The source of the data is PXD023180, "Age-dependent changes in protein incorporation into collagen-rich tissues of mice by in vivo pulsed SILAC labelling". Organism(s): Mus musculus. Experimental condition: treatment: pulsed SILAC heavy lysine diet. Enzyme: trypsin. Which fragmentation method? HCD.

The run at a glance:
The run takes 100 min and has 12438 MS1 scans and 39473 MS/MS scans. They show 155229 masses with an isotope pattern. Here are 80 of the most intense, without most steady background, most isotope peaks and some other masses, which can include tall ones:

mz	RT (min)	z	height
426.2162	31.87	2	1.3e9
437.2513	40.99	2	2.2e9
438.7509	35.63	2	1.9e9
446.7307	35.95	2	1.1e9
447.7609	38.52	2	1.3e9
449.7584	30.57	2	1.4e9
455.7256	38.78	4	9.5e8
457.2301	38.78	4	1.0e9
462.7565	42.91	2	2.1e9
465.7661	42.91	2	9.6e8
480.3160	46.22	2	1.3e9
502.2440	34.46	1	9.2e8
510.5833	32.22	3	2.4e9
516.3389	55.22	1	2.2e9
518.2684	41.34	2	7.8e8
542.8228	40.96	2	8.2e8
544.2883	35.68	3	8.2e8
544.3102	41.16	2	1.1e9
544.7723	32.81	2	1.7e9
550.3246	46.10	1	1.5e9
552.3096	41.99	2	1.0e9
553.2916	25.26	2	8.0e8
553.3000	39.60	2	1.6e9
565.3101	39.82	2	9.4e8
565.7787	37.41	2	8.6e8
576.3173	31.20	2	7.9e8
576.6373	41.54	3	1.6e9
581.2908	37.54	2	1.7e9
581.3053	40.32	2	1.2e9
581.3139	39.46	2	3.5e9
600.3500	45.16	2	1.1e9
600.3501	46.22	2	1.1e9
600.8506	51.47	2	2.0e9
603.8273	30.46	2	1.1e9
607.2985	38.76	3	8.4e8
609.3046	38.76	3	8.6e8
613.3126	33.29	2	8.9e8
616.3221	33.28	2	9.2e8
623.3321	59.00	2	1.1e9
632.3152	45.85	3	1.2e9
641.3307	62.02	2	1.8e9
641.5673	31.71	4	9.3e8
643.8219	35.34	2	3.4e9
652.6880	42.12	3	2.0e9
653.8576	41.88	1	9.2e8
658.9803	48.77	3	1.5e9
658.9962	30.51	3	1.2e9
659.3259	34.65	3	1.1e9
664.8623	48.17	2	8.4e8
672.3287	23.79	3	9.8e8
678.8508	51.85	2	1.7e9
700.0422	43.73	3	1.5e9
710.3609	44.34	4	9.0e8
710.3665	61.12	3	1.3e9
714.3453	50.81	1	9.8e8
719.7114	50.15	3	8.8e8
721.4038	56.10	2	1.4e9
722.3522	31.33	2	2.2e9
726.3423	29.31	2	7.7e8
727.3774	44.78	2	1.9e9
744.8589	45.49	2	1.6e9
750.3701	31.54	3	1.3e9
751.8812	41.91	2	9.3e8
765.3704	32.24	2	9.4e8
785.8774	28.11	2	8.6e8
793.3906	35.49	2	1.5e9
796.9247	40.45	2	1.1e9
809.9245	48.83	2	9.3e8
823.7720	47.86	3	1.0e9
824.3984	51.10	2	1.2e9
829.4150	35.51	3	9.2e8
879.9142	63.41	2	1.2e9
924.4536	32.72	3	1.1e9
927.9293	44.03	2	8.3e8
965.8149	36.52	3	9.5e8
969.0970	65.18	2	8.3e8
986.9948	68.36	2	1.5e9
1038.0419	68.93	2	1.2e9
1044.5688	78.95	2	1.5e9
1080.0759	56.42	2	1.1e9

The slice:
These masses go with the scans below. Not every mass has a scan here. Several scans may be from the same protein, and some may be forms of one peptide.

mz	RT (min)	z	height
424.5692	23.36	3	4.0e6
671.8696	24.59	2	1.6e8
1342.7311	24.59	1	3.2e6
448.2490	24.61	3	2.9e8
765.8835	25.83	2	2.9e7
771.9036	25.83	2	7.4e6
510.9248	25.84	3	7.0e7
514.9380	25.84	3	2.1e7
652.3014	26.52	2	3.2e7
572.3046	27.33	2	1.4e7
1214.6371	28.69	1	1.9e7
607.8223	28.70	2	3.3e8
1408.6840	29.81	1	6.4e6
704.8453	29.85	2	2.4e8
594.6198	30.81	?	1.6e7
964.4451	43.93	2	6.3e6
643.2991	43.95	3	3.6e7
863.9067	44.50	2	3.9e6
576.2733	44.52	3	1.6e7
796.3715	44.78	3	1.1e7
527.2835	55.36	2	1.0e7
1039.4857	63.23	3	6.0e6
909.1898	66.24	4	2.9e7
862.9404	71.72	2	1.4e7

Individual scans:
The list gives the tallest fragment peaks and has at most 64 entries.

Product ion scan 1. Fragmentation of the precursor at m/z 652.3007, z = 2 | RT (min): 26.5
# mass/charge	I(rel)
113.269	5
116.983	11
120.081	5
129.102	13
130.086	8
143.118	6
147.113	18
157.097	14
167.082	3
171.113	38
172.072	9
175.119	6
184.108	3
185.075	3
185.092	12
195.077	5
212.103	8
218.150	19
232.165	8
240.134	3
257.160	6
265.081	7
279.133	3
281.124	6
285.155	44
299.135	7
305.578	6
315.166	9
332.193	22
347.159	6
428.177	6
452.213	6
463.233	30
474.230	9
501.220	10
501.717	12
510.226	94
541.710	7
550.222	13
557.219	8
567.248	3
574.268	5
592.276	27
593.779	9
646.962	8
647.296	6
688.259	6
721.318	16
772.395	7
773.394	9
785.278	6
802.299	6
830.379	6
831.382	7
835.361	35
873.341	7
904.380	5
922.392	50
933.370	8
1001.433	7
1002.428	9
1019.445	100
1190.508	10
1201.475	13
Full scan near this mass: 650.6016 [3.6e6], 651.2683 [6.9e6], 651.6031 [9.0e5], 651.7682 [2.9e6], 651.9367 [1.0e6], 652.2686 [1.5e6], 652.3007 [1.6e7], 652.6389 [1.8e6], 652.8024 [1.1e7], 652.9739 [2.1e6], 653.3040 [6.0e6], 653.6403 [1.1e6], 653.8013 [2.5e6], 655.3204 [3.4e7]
Ion assignments:
- y1 +K, 147.113
- y2 +A, 218.150
- y3 +N, 332.193
- y4 +M, 463.233
- y5 +E, 592.276
- y6 +E, 721.318
- y7 +N, 835.361
- y8 +S, 922.392
- y9 +P, 1019.445
- y9 2+, 510.226
- y10 2+ +N, 567.248
- y11 +G, 1190.508
- b2 +LG, 171.113
- b3 +N, 285.155
- y1-H2O, 129.102
- y1-NH3, 130.086
- y3-NH3, 315.166
- y5-H2O, 574.268
- y8-H2O, 904.380
- y9-H2O, 1001.433
- y9-NH3, 1002.428
- y9-H2O 2+, 501.220
- y9-NH3 2+, 501.717
- b5-NH3, 452.213
- a2, 143.118
- a3, 257.160
- internal PS-CO, 157.097
- internal PS-H2O, 167.082
- internal GN, 172.072
- internal NP-CO, 184.108
- internal PS, 185.092
- internal NP, 212.103
- internal NPS-H2O, 281.124
- internal NPS, 299.135
- internal PSNE, 428.177
- internal PSNEE, 557.219
- internal PSNEEM, 688.259
Peptide matches:
1. LGNPSNEEMNAK	almost certain
Source protein: Myosin light chain 1/3, skeletal muscle isoform (Myl1, P05977)

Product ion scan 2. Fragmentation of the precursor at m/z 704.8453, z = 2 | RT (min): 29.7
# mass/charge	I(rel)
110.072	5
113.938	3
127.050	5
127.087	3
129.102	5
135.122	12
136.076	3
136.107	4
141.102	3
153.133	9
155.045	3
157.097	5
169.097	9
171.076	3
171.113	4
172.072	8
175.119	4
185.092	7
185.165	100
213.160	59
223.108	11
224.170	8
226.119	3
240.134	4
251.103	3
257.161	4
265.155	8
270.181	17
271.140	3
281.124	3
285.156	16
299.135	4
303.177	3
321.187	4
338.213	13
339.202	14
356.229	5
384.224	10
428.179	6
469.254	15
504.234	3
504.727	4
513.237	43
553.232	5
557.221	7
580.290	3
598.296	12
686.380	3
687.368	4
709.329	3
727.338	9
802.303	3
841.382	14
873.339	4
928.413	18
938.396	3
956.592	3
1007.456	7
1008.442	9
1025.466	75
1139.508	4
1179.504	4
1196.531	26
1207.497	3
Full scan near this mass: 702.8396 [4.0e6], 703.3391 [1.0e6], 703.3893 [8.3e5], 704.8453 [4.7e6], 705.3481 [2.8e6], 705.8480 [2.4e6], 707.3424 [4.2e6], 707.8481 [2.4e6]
Ion assignments:
- y1 +K[Label:13C(6)], 153.133
- y2 +A, 224.170
- y3 +N, 338.213
- y4 +M, 469.254
- y5 +E, 598.296
- y6 +E, 727.338
- y7 +N, 841.382
- y8 +S, 928.413
- y9 +P, 1025.466
- y9 2+, 513.237
- y10 +N, 1139.508
- y11 +G, 1196.531
- b2 +VL, 213.160
- b3 +G, 270.181
- b4 +N, 384.224
- y1-H2O, 135.122
- y1-NH3, 136.107
- y3-NH3, 321.187
- y5-H2O, 580.290
- y6-H2O, 709.329
- y9-H2O, 1007.456
- y9-NH3, 1008.442
- y9-H2O 2+, 504.234
- y9-NH3 2+, 504.727
- y11-NH3, 1179.504
- a2, 185.165
- a4, 356.229
- internal PS-CO, 157.097
- internal LG, 171.113
- internal GN, 172.072
- internal PS, 185.092
- internal NPS-H2O, 281.124
- internal LGN, 285.156
- internal NPS, 299.135
- internal PSNE, 428.179
- internal PSNEE, 557.221
Peptide matches:
1. VLGNPSNEEMNAK[Label:13C(6)]	almost certain
Source protein: Myosin light chain 1/3, skeletal muscle isoform (Myl1, P05977)

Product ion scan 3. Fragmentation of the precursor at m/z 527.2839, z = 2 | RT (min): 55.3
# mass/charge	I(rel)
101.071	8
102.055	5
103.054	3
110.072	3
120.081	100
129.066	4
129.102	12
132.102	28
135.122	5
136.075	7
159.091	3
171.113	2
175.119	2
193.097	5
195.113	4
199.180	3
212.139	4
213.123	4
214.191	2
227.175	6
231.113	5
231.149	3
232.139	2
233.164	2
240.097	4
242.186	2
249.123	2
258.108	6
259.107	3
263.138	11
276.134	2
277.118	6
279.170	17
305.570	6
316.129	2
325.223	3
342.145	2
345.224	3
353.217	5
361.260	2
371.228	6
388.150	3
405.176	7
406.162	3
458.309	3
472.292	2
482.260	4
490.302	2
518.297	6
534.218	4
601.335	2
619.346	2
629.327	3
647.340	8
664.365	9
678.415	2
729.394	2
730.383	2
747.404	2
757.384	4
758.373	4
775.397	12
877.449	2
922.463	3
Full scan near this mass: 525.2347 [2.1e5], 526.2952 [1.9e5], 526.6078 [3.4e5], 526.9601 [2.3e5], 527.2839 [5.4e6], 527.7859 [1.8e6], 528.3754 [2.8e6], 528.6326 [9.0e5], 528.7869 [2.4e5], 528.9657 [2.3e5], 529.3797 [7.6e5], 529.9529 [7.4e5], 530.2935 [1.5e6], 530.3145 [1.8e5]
Ion assignments:
- y1 +L, 132.102
- y2 +F, 279.170
- b2 +KI, 242.186
- b3 +E, 371.228
- b4 +F, 518.297
- b5 +E, 647.340
- b6 +Q, 775.397
- b7 +F, 922.463
- b3-H2O, 353.217
- b5-H2O, 629.327
- b6-H2O, 757.384
- b6-NH3, 758.373
- a2, 214.191
- a4, 490.302
- a5, 619.346
- a6, 747.404
- internal EQ-H2O, 240.097
- internal EF-CO, 249.123
- internal EQ, 258.108
- internal EF-H2O, 259.107
- internal QF, 276.134
- internal EF, 277.118
- internal EFE-H2O, 388.150
- internal FEQ, 405.176
- internal EFE, 406.162
- internal EFEQ, 534.218
- Q immonium, 101.071
- E immonium, 102.055
- F immonium, 120.081
Peptide matches:
1. KIEFEQFL	almost certain
Source protein: Myosin light chain 1/3, skeletal muscle isoform (Myl1, P05977)

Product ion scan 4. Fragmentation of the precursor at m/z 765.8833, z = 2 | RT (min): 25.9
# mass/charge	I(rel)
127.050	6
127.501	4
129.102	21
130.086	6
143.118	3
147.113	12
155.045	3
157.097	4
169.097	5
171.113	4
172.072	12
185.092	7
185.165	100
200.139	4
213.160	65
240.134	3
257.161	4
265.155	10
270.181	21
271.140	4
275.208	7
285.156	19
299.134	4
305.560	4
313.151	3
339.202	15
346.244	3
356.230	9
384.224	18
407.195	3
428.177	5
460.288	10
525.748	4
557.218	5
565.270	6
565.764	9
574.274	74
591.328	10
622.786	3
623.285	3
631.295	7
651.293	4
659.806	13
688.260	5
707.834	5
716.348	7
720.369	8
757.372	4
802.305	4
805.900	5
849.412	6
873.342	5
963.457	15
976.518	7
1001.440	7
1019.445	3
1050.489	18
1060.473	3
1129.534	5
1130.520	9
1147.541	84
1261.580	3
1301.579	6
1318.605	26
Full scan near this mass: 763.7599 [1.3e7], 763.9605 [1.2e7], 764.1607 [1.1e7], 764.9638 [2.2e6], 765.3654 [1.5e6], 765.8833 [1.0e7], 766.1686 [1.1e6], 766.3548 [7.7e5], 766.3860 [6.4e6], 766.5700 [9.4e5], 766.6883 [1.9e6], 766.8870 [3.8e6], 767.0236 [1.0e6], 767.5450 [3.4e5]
Against scan 2, this peptide measures about 122.08 Da heavier. Recurring here: that scan's b2, b3 and b4. Moved by the same mass: scan 2's y1 to 275.208 (y2 here), y2 to 346.244 (y3 here), y3 to 460.288 (y4 here), y4 to 591.328 (y5 here), y5 to 720.369 (y6 here).
Ion assignments:
- y1 +K, 147.113
- y2 +K, 275.208
- y3 +A, 346.244
- y4 +N, 460.288
- y5 +M, 591.328
- y6 +E, 720.369
- y7 +E, 849.412
- y8 +N, 963.457
- y9 +S, 1050.489
- y9 2+, 525.748
- y10 +P, 1147.541
- y10 2+, 574.274
- y11 +N, 1261.580
- y11 2+, 631.295
- y12 +G, 1318.605
- y12 2+, 659.806
- y13 2+ +L, 716.348
- b2 +VL, 213.160
- b3 +G, 270.181
- b4 +N, 384.224
- y1-H2O, 129.102
- y1-NH3, 130.086
- y10-H2O, 1129.534
- y10-NH3, 1130.520
- y10-H2O 2+, 565.270
- y10-NH3 2+, 565.764
- y11-NH3 2+, 622.786
- y12-NH3, 1301.579
- y12-NH3 2+, 651.293
- y13-NH3 2+, 707.834
- a2, 185.165
- a4, 356.230
- precursor-NH3 2+, 757.372
- internal LG-CO, 143.118
- internal PS-CO, 157.097
- internal LG, 171.113
- internal GN, 172.072
- internal PS, 185.092
- internal AK, 200.139
- internal LGN, 285.156
- internal NPS, 299.134
- internal PSNE, 428.177
- internal PSNEE, 557.218
- internal PSNEEM, 688.260
- y11-NH3 2+ isotope, 623.285
Peptide matches:
1. VLGNPSNEEMNAKK	almost certain
Source protein: Myosin light chain 1/3, skeletal muscle isoform (Myl1, P05977)

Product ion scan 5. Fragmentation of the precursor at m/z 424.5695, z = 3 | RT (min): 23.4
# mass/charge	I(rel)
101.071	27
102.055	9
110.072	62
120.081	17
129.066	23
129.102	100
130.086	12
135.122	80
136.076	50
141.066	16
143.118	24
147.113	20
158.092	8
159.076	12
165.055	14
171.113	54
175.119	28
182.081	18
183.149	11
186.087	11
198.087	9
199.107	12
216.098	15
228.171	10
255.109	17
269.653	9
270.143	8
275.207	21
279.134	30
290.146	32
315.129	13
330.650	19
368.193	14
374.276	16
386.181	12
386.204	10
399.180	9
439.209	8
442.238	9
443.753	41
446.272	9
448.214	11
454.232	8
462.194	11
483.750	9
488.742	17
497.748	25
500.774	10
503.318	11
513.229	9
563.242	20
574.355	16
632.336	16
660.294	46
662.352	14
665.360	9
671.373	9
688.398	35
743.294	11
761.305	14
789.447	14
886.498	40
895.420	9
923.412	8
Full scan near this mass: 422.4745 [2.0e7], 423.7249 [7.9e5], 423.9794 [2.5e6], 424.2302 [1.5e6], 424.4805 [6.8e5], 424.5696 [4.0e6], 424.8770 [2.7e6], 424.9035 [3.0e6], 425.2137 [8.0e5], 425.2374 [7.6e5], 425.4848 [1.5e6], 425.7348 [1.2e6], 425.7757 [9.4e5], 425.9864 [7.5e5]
Ion assignments:
- y1 +K, 147.113
- y2 +K, 275.207
- y3 +V, 374.276
- y4 +E, 503.318
- y5 +A, 574.355
- y6 +N, 688.398
- y7 +T, 789.447
- y8 +P, 886.498
- y8 2+, 443.753
- y9 2+ +N, 500.774
- b2 +LG, 171.113
- b4 +TN, 386.204
- y1-H2O, 129.102
- y1-NH3, 130.086
- y6-NH3, 671.373
- b4-H2O, 368.193
- a2, 143.118
- internal NAE, 315.129
- internal PTNAE, 513.229
- E immonium, 102.055
Peptide matches:
1. LGTNPTNAEVKK	almost certain
Source protein: Myosin light chain 1/3, skeletal muscle isoform (Myl1, P05977)

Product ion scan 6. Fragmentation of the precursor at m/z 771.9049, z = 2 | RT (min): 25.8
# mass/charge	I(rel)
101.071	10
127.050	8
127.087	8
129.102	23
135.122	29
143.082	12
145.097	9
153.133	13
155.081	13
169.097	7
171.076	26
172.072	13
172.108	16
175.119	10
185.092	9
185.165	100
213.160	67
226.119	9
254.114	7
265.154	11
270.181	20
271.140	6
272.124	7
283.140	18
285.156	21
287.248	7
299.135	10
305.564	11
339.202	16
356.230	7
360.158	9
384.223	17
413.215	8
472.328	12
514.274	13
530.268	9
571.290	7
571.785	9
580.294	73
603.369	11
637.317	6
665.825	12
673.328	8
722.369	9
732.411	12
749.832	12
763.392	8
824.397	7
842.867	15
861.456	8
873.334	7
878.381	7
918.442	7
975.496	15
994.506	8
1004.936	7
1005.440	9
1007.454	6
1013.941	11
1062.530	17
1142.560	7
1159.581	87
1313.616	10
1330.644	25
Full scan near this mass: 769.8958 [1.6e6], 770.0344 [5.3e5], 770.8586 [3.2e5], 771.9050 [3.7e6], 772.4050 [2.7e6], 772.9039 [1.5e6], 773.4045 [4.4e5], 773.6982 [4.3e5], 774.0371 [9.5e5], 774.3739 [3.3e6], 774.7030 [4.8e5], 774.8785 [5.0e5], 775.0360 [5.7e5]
Compared with scan 4, this peptide measures about 12.04 Da heavier. The peaks in common include that scan's b2, b3 and b4. Moved by the same mass: that scan's y2 to 287.248, y4 to 472.328, y5 to 603.369, y6 to 732.411, y7 to 861.456.
Ion assignments:
- y1 +K[Label:13C(6)], 153.133
- y2 +K[Label:13C(6)], 287.248
- y4 +NA, 472.328
- y5 +M, 603.369
- y6 +E, 732.411
- y7 +E, 861.456
- y8 +N, 975.496
- y9 +S, 1062.530
- y10 +P, 1159.581
- y10 2+, 580.294
- y11 2+ +N, 637.317
- y12 +G, 1330.644
- y12 2+, 665.825
- y13 2+ +L, 722.369
- b2 +VL, 213.160
- b3 +G, 270.181
- b4 +N, 384.223
- y1-H2O, 135.122
- y10-NH3, 1142.560
- y10-H2O 2+, 571.290
- y10-NH3 2+, 571.785
- y12-NH3, 1313.616
- a2, 185.165
- a4, 356.230
- precursor-NH3 2+, 763.392
- internal GN, 172.072
- internal PS, 185.092
- internal LGN, 285.156
- internal NPS, 299.135
Peptide matches:
1. VLGNPSNEEMNAK[Label:13C(6)]K[Label:13C(6)]	almost certain
Source protein: Myosin light chain 1/3, skeletal muscle isoform (Myl1, P05977)

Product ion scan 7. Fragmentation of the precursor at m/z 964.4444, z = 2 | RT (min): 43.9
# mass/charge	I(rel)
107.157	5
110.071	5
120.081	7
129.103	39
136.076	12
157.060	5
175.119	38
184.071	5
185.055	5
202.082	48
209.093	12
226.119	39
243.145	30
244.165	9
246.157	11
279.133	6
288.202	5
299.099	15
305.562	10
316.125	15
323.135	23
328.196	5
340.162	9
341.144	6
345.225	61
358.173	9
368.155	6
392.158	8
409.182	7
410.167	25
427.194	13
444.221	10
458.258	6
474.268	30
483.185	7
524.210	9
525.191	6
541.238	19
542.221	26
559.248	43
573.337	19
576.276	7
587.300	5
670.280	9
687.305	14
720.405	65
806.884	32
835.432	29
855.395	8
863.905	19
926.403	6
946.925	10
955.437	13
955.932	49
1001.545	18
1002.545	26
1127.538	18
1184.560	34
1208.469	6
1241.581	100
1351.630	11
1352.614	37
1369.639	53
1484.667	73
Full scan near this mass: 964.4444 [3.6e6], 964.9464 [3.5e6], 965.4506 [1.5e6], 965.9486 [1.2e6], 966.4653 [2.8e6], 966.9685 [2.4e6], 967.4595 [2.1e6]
Ion assignments:
- y1 +R, 175.119
- y2 +L, 288.202
- y3 +G, 345.225
- y4 +E, 474.268
- y5 +V, 573.337
- y6 +F, 720.405
- y7 +D, 835.432
- y9 +YE, 1127.538
- y10 +G, 1184.560
- y11 +G, 1241.581
- y12 +Q, 1369.639
- y13 +D, 1484.667
- y14 2+ +K, 806.884
- y15 2+ +N, 863.905
- b2 +SN, 202.082
- b3 +N, 316.125
- b4 +K, 444.221
- b5 +D, 559.248
- b6 +Q, 687.305
- y3-NH3, 328.196
- y12-H2O, 1351.630
- y12-NH3, 1352.614
- y15-NH3 2+, 855.395
- b2-H2O, 184.071
- b2-NH3, 185.055
- b3-NH3, 299.099
- b4-NH3, 427.194
- b5-H2O, 541.238
- b5-NH3, 542.221
- b6-NH3, 670.280
- precursor-H2O 2+, 955.437
- precursor-NH3 2+, 955.932
- internal NK, 243.145
- internal NKD, 358.173
- F immonium, 120.081
- Y immonium, 136.076
Peptide matches:
1. SNNKDQGGYEDFVEGLR	almost certain
Source protein: Myosin light chain 1/3, skeletal muscle isoform (Myl1, P05977)

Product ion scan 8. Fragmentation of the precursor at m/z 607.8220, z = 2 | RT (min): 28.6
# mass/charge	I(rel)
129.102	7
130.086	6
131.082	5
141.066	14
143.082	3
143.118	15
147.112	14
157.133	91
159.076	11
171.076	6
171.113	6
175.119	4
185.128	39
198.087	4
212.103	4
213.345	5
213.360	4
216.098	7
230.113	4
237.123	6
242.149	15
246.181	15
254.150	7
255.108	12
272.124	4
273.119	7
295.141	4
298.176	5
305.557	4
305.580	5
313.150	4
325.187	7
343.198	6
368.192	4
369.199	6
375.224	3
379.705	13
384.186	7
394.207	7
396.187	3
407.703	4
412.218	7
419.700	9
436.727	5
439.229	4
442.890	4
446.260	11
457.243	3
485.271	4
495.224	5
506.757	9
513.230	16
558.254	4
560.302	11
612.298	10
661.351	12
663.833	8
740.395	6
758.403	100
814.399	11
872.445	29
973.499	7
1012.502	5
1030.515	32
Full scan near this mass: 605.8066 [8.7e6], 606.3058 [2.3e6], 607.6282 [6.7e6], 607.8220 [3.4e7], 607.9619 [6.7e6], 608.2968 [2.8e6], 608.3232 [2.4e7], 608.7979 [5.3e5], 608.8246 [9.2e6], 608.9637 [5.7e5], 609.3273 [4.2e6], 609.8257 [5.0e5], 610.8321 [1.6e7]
Ion assignments:
- y1 +K, 147.112
- y2 +V, 246.181
- y3 +E, 375.224
- y4 +A, 446.260
- y5 +N, 560.302
- y6 +T, 661.351
- y7 +P, 758.403
- y7 2+, 379.705
- y8 +N, 872.445
- y8 2+, 436.727
- y9 +T, 973.499
- y10 +G, 1030.515
- b2 +AL, 185.128
- b3 +G, 242.149
- b4 +T, 343.198
- b5 +N, 457.243
- y1-H2O, 129.102
- y1-NH3, 130.086
- y7-H2O, 740.395
- y10-H2O, 1012.502
- y10-H2O 2+, 506.757
- b4-H2O, 325.187
- b5-H2O, 439.229
- a2, 157.133
- internal GT-CO, 131.082
- internal GT-H2O, 141.066
- internal LG-CO, 143.118
- internal GT, 159.076
- internal LG, 171.113
- internal TN-H2O, 198.087
- internal NP, 212.103
- internal TN, 216.098
- internal GTN-H2O, 255.108
- internal GTN, 273.119
- internal TNP-H2O, 295.141
- internal TNP, 313.150
- internal PTNA, 384.186
- internal PTNAE, 513.230
- internal PTNAEV, 612.298
Peptide matches:
1. ALGTNPTNAEVK	almost certain
Source protein: Myosin light chain 1/3, skeletal muscle isoform (Myl1, P05977)

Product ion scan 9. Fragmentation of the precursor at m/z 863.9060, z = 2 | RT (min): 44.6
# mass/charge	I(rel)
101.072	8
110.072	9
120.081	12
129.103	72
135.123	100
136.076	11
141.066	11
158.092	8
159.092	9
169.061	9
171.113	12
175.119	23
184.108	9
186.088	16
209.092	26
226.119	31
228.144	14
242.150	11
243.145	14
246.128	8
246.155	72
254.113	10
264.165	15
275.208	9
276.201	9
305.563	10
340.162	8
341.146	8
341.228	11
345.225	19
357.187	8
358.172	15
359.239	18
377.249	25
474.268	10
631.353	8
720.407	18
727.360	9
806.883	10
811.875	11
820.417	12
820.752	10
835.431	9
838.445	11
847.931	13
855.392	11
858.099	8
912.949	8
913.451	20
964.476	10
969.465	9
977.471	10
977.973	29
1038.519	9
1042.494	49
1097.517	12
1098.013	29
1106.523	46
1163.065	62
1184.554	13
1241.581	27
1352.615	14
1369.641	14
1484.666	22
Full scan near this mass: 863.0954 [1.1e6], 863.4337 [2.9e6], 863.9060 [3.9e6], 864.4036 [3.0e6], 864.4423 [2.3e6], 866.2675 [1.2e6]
Against scan 7, this peptide measures about 201.08 Da lighter. Recurring here: scan 7's y4, y6, y7, y10, y11, y12, y13 and y14 2+. Shifted by that mass: that scan's b4 to 243.145 (b2 here), b5 to 358.172 (b3 here).
Ion assignments:
- y1 +R, 175.119
- y3 +GL, 345.225
- y4 +E, 474.268
- y6 +FV, 720.407
- y7 +D, 835.431
- y8 +E, 964.476
- y10 +GY, 1184.554
- y11 +G, 1241.581
- y12 +Q, 1369.641
- y13 +D, 1484.666
- y14 2+ +K, 806.883
- b2 +NK, 243.145
- b3 +D, 358.172
- y1-NH3, 158.092
- y12-NH3, 1352.615
- b2-NH3, 226.119
- b3-H2O, 340.162
- b3-NH3, 341.146
- precursor-NH3 2+, 855.392
- Q immonium, 101.072
- F immonium, 120.081
- Y immonium, 136.076
Peptide matches:
1. NKDQGGYEDFVEGLR	almost certain
Source protein: Myosin light chain 1/3, skeletal muscle isoform (Myl1, P05977)

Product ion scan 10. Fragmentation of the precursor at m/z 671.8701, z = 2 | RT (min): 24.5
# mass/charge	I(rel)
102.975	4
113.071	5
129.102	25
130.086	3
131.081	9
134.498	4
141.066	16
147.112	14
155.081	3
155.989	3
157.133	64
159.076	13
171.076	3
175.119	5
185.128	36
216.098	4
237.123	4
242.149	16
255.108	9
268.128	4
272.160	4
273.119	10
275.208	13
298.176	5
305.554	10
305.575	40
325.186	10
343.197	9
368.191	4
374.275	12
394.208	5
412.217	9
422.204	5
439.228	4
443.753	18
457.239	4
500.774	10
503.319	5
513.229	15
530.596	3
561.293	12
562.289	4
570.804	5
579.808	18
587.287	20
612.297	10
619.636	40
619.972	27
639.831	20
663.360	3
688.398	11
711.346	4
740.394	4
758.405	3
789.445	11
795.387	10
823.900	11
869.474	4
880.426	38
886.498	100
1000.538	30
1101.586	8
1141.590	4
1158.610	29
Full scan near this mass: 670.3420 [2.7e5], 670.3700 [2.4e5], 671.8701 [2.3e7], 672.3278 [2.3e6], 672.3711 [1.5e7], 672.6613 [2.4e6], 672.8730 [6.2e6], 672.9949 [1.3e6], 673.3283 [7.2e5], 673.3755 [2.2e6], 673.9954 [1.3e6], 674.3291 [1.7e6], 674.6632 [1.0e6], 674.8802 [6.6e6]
Compared with scan 5, the neutral mass is about 71.04 Da heavier. The peaks in common include that scan's y2, y3, y4, y6, y7, y8, y8 2+ and y9 2+. Shifted by that mass: that scan's b2 to 242.149 (b3 here), b4 to 457.239 (b5 here).
Ion assignments:
- y1 +K, 147.112
- y2 +K, 275.208
- y3 +V, 374.275
- y4 +E, 503.319
- y6 +NA, 688.398
- y7 +T, 789.445
- y8 +P, 886.498
- y8 2+, 443.753
- y9 +N, 1000.538
- y9 2+, 500.774
- y10 +T, 1101.586
- y11 +G, 1158.610
- y11 2+, 579.808
- b2 +AL, 185.128
- b3 +G, 242.149
- b4 +T, 343.197
- b5 +N, 457.239
- y1-H2O, 129.102
- y1-NH3, 130.086
- y8-NH3, 869.474
- y11-NH3, 1141.590
- y11-H2O 2+, 570.804
- b4-H2O, 325.186
- b5-H2O, 439.228
- a2, 157.133
- precursor-NH3 2+, 663.360
- internal GT-CO, 131.081
- internal GT-H2O, 141.066
- internal GT, 159.076
- internal TN, 216.098
- internal GTN-H2O, 255.108
- internal LGT, 272.160
- internal GTN, 273.119
- internal PTNAE, 513.229
- internal PTNAEV, 612.297
Peptide matches:
1. ALGTNPTNAEVKK	almost certain
Source protein: Myosin light chain 1/3, skeletal muscle isoform (Myl1, P05977)

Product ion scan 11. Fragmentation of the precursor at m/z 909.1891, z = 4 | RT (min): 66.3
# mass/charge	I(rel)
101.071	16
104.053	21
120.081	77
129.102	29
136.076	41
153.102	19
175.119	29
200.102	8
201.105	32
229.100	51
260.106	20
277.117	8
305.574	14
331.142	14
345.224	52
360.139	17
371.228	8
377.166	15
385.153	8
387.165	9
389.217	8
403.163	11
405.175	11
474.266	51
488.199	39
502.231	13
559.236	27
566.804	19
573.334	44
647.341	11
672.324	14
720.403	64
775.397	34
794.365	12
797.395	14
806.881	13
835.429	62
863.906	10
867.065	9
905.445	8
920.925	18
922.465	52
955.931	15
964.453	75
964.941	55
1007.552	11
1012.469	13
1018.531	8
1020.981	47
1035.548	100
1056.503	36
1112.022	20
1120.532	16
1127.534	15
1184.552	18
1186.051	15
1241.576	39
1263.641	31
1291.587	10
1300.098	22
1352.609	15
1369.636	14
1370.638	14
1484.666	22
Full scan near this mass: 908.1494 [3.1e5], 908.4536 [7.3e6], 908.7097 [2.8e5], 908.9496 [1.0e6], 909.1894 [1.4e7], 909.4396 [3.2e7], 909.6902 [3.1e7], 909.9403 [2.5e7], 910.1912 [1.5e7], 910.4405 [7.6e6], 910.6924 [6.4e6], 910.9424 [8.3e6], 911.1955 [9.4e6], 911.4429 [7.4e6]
Relative to scan 7, the neutral mass is about 1705.85 Da heavier. Shared peaks include scan 7's y7, y9, y10, y11, y12, y13, y14 2+ and y15 2+.
Ion assignments:
- y1 +R, 175.119
- y3 +GL, 345.224
- y4 +E, 474.266
- y5 +V, 573.334
- y6 +F, 720.403
- y7 +D, 835.429
- y9 +YE, 1127.534
- y10 +G, 1184.552
- y11 +G, 1241.576
- y12 +Q, 1369.636
- y13 +D, 1484.666
- y14 2+ +K, 806.881
- y15 2+ +N, 863.906
- y16 2+ +N, 920.925
- y18 2+ +IS, 1020.981
- y19 2+ +A, 1056.503
- y20 2+ +Q, 1120.532
- y21 2+ +M, 1186.051
- y23 2+ +PM, 1300.098
- y23 3+, 867.065
- b3 +KIE, 371.228
- b5 +FE, 647.341
- b6 +Q, 775.397
- b7 +F, 922.465
- b8 +L, 1035.548
- b9 2+ +P, 566.804
- b10 +M, 1263.641
- b13 2+ +MQA, 797.395
- y12-NH3, 1352.609
- y17-NH3 2+, 955.931
- y18-NH3 2+, 1012.469
- y20-NH3 2+, 1112.022
- y23-NH3 2+, 1291.587
- b7-NH3, 905.445
- b8-NH3, 1018.531
- a8, 1007.552
- internal QA, 200.102
- internal PM-CO, 201.105
- internal PM, 229.100
- internal MQ, 260.106
- internal EF, 277.117
- internal MQA, 331.142
- internal PMM, 360.139
- internal FEQ-H2O, 387.165
- internal QFL, 389.217
- internal FEQ, 405.175
- internal PMMQ, 488.199
- internal PMMQA, 559.236
- internal PMMQAI, 672.324
- Q immonium, 101.071
- M immonium, 104.053
- F immonium, 120.081
- Y immonium, 136.076
- y12 isotope, 1370.638
Peptide matches:
1. KIEFEQFLPMMQAISNNKDQGGYEDFVEGLR	almost certain
Source protein: Myosin light chain 1/3, skeletal muscle isoform (Myl1, P05977)

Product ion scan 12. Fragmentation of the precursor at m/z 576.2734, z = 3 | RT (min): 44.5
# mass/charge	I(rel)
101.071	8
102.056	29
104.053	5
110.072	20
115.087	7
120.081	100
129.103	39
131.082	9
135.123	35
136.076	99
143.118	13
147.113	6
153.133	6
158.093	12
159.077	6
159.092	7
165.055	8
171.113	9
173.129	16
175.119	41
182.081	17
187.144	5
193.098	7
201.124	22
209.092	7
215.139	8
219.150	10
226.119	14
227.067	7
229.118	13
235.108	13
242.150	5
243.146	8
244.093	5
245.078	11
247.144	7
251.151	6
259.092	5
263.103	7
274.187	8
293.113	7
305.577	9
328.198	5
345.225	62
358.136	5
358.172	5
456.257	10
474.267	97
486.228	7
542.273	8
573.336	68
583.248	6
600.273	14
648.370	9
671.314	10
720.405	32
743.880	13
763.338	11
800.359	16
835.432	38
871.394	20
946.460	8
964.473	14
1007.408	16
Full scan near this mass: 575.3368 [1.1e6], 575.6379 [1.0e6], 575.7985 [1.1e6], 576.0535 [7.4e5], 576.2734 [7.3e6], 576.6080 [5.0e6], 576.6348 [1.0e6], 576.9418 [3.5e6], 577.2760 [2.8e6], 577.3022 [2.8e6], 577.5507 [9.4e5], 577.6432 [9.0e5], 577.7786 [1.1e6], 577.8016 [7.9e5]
The same neutral mass as scan 9, at another charge and at about the same time. Recurring here: scan 9's b2, b3, y1, y3, y4, y6, y7 and y8.
Ion assignments:
- y1 +R, 175.119
- y3 +GL, 345.225
- y4 +E, 474.267
- y5 +V, 573.336
- y6 +F, 720.405
- y7 +D, 835.432
- y8 +E, 964.473
- b2 +NK, 243.146
- b3 +D, 358.172
- b4 +Q, 486.228
- b6 +GG, 600.273
- b7 +Y, 763.338
- b9 +ED, 1007.408
- y1-NH3, 158.093
- y3-NH3, 328.198
- y4-H2O, 456.257
- y8-H2O, 946.460
- b2-NH3, 226.119
- b4-NH3 2+, 235.108
- b6-NH3, 583.248
- internal GL-CO, 143.118
- internal GL, 171.113
- internal VE-CO, 201.124
- internal FV-CO, 219.150
- internal ED-H2O, 227.067
- internal VE, 229.118
- internal DQ, 244.093
- internal ED, 245.078
- internal FV, 247.144
- internal DF, 263.103
- internal YE, 293.113
- internal DQGG, 358.136
- Q immonium, 101.071
- E immonium, 102.056
- F immonium, 120.081
- Y immonium, 136.076
Peptide matches:
1. NKDQGGYEDFVEGLR	almost certain
Source protein: Myosin light chain 1/3, skeletal muscle isoform (Myl1, P05977)

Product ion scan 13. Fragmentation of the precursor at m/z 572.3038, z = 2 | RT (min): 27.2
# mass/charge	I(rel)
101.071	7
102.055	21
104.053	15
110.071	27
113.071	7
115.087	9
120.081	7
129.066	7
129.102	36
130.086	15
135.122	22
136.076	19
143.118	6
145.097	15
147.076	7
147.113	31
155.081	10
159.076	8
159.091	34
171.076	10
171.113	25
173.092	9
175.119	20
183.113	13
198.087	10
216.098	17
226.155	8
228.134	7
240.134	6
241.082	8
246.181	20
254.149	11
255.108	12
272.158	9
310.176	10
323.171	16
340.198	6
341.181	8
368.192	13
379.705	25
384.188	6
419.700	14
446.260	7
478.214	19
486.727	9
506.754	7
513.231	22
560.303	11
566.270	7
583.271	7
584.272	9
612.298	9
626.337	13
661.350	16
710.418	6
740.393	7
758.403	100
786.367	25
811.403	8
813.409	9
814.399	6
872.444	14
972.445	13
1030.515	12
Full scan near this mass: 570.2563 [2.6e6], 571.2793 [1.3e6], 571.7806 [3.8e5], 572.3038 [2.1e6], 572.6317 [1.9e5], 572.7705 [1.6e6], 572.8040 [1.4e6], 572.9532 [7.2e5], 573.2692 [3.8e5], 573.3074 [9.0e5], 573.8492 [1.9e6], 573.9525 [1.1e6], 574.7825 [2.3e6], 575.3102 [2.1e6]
Against scan 8, this peptide measures about 71.04 Da lighter. Shared peaks include that scan's y2, y4, y5, y6, y7, y7 2+, y8 and y10. Shifted by that mass: that scan's b3 to 171.113 (b2 here), b4 to 272.158 (b3 here).
Ion assignments:
- y1 +K, 147.113
- y2 +V, 246.181
- y4 +AE, 446.260
- y5 +N, 560.303
- y6 +T, 661.350
- y7 +P, 758.403
- y7 2+, 379.705
- y8 +N, 872.444
- y10 +GT, 1030.515
- b2 +LG, 171.113
- b3 +T, 272.158
- y1-H2O, 129.102
- y1-NH3, 130.086
- y7-H2O, 740.393
- y10-H2O 2+, 506.754
- b3-H2O, 254.149
- b4-H2O, 368.192
- a2, 143.118
- internal PTNA, 384.188
- internal PTNAE, 513.231
- internal PTNAEV, 612.298
- E immonium, 102.055
Peptide matches:
1. LGTNPTNAEVK	almost certain
Source protein: Myosin light chain 1/3, skeletal muscle isoform (Myl1, P05977)

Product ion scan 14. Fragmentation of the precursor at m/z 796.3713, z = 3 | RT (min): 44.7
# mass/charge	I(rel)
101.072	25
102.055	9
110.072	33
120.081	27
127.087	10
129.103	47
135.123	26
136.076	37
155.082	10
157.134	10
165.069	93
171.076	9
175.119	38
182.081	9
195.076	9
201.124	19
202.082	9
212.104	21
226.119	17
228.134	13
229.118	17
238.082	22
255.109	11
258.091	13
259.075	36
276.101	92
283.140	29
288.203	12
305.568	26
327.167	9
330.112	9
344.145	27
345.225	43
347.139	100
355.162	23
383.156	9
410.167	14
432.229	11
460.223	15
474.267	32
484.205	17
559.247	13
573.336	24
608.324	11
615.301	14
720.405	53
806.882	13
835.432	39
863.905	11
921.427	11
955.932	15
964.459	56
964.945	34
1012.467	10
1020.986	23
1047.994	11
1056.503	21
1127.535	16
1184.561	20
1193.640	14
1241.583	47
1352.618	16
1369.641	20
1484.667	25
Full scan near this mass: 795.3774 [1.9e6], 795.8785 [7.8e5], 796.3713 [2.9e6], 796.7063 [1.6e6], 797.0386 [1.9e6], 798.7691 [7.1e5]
Compared with scan 7, the neutral mass is about 459.22 Da heavier. Shared peaks include that scan's y7, y9, y10, y11, y12, y13, y14 2+ and y15 2+.
Ion assignments:
- y1 +R, 175.119
- y2 +L, 288.203
- y3 +G, 345.225
- y4 +E, 474.267
- y5 +V, 573.336
- y6 +F, 720.405
- y7 +D, 835.432
- y9 +YE, 1127.535
- y10 +G, 1184.561
- y11 +G, 1241.583
- y12 +Q, 1369.641
- y13 +D, 1484.667
- y14 2+ +K, 806.882
- y15 2+ +N, 863.905
- y18 2+ +ISN, 1020.986
- y19 2+ +A, 1056.503
- b2 +M[Oxidation]Q, 276.101
- b3 +A, 347.139
- b4 +I, 460.223
- y12-NH3, 1352.618
- y17-NH3 2+, 955.932
- y18-NH3 2+, 1012.467
- y19-NH3 2+, 1047.994
- b2-CH4SO, 212.104
- b2-H2O, 258.091
- b2-NH3, 259.075
- b3-CH4SO, 283.140
- b3-NH3, 330.112
- a4, 432.229
- internal IS, 201.124
- internal SN, 202.082
- internal VE, 229.118
- Q immonium, 101.072
- E immonium, 102.055
- F immonium, 120.081
- Y immonium, 136.076
Peptide matches:
1. M[Oxidation]QAISNNKDQGGYEDFVEGLR	almost certain
Source protein: Myosin light chain 1/3, skeletal muscle isoform (Myl1, P05977)

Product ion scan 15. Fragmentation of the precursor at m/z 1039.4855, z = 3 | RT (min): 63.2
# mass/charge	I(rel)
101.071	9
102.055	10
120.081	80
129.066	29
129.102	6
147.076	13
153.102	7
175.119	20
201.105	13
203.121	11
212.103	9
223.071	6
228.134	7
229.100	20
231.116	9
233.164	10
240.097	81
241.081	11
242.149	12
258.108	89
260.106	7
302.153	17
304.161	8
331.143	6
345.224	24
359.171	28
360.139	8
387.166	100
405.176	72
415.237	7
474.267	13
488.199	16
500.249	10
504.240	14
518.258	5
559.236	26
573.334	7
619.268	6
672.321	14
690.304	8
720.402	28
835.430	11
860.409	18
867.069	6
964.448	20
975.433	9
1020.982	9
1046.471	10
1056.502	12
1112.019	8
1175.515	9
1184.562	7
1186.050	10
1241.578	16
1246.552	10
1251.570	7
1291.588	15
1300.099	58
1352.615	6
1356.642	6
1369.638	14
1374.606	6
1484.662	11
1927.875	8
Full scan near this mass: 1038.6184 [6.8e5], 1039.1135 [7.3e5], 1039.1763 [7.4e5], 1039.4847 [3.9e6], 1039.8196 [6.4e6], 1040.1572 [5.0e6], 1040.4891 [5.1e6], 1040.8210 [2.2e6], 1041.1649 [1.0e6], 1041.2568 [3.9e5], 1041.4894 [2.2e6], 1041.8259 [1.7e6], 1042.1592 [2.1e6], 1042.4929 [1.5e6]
Against scan 11, this peptide measures about 517.29 Da lighter. Recurring here: scan 11's y10, y11, y12, y13, y18 2+, y19 2+, y21 2+ and y23 2+. Moved by the same mass: scan 11's b6 to 258.108 (b2 here), b7 to 405.176 (b3 here), b8 to 518.258 (b4 here).
Ion assignments:
- y1 +R, 175.119
- y3 +GL, 345.224
- y4 +E, 474.267
- y5 +V, 573.334
- y6 +F, 720.402
- y7 +D, 835.430
- y10 +GYE, 1184.562
- y11 +G, 1241.578
- y12 +Q, 1369.638
- y13 +D, 1484.662
- y17, 1927.875
- y17 2+, 964.448
- y18 2+ +I, 1020.982
- y19 2+ +A, 1056.502
- y21 2+ +MQ, 1186.050
- y22 2+ +M, 1251.570
- y23 2+ +P, 1300.099
- y24 2+ +L, 1356.642
- b2 +EQ, 258.108
- b3 +F, 405.176
- b4 +L, 518.258
- y12-NH3, 1352.615
- y20-NH3 2+, 1112.019
- y23-NH3 2+, 1291.588
- b2-H2O, 240.097
- b2-NH3, 241.081
- b3-H2O, 387.166
- b4-H2O, 500.249
- a1, 102.055
- internal PM-CO, 201.105
- internal PM, 229.100
- internal MQ, 260.106
- internal MQA, 331.143
- internal PMM, 360.139
- internal PMMQ, 488.199
- internal PMMQA, 559.236
- internal PMMQAI, 672.321
- Q immonium, 101.071
- F immonium, 120.081
Peptide matches:
1. EQFLPMMQAISNNKDQGGYEDFVEGLR	almost certain
Source protein: Myosin light chain 1/3, skeletal muscle isoform (Myl1, P05977)

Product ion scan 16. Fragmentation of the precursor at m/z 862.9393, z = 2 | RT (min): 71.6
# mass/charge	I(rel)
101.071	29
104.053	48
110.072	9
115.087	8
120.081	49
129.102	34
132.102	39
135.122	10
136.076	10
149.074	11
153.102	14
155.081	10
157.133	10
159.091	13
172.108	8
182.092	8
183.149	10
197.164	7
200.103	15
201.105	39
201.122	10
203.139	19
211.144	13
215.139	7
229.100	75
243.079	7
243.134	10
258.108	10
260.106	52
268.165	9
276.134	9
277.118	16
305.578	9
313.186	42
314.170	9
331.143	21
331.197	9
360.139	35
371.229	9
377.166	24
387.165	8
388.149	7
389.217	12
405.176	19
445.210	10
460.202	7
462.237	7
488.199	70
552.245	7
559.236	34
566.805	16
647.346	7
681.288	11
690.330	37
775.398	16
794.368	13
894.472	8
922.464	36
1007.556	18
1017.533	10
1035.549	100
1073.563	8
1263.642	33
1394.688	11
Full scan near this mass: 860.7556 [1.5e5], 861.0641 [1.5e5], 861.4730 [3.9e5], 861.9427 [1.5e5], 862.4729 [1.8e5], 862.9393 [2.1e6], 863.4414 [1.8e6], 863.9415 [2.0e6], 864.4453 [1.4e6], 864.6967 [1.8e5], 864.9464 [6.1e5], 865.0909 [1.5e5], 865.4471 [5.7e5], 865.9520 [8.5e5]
Relative to scan 3, the neutral mass is about 671.31 Da heavier. The peaks in common include scan 3's b3, b5, b6, b7 and y1.
Ion assignments:
- y1 +I, 132.102
- y2 +A, 203.139
- y3 +Q, 331.197
- y4 +M, 462.237
- y6 +PM, 690.330
- b3 +KIE, 371.229
- b5 +FE, 647.346
- b6 +Q, 775.398
- b7 +F, 922.464
- b8 +L, 1035.549
- b9 2+ +P, 566.805
- b10 +M, 1263.642
- b11 +M, 1394.688
- y3-H2O, 313.186
- y3-NH3, 314.170
- y4-NH3, 445.210
- b8-H2O, 1017.533
- a7, 894.472
- a8, 1007.556
- internal MQA, 331.143
- internal PMM, 360.139
- internal FEQ-H2O, 387.165
- internal QFL, 389.217
- internal FEQ, 405.176
- internal PMMQ, 488.199
- internal FEQF, 552.245
- internal PMMQA, 559.236
- Q immonium, 101.071
- M immonium, 104.053
- F immonium, 120.081
Peptide matches:
1. KIEFEQFLPMMQAI	almost certain
Source protein: Myosin light chain 1/3, skeletal muscle isoform (Myl1, P05977)

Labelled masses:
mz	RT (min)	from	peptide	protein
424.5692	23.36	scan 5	LGTNPTNAEVKK	Myl1
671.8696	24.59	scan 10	ALGTNPTNAEVKK	Myl1
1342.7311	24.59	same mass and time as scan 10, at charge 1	ALGTNPTNAEVKK	Myl1
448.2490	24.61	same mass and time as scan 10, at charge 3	ALGTNPTNAEVKK	Myl1
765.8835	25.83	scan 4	VLGNPSNEEMNAKK	Myl1
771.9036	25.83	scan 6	VLGNPSNEEMNAK[Label:13C(6)]K[Label:13C(6)]	Myl1
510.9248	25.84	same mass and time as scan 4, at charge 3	VLGNPSNEEMNAKK	Myl1
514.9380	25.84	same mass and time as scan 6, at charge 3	VLGNPSNEEMNAK[Label:13C(6)]K[Label:13C(6)]	Myl1
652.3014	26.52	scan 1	LGNPSNEEMNAK	Myl1
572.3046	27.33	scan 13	LGTNPTNAEVK	Myl1
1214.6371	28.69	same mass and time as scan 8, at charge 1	ALGTNPTNAEVK	Myl1
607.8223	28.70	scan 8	ALGTNPTNAEVK	Myl1
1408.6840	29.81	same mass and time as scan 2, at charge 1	VLGNPSNEEMNAK[Label:13C(6)]	Myl1
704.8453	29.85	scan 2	VLGNPSNEEMNAK[Label:13C(6)]	Myl1
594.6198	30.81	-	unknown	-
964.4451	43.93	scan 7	SNNKDQGGYEDFVEGLR	Myl1
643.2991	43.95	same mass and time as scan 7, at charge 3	SNNKDQGGYEDFVEGLR	Myl1
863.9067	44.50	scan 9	NKDQGGYEDFVEGLR	Myl1
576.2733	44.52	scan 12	NKDQGGYEDFVEGLR	Myl1
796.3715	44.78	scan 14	M[Oxidation]QAISNNKDQGGYEDFVEGLR	Myl1
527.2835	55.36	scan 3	KIEFEQFL	Myl1
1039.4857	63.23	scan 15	EQFLPMMQAISNNKDQGGYEDFVEGLR	Myl1
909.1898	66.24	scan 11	KIEFEQFLPMMQAISNNKDQGGYEDFVEGLR	Myl1
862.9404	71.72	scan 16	KIEFEQFLPMMQAI	Myl1

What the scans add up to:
- Scans 1, 2, 3, 4, 5, 6, 7, 8, 9, 10, 11, 12, 13, 14, 15 and 16: 14 peptides of Myosin light chain 1/3, skeletal muscle isoform (Myl1, P05977). These scans cover residues 75-131 of its 188 residues.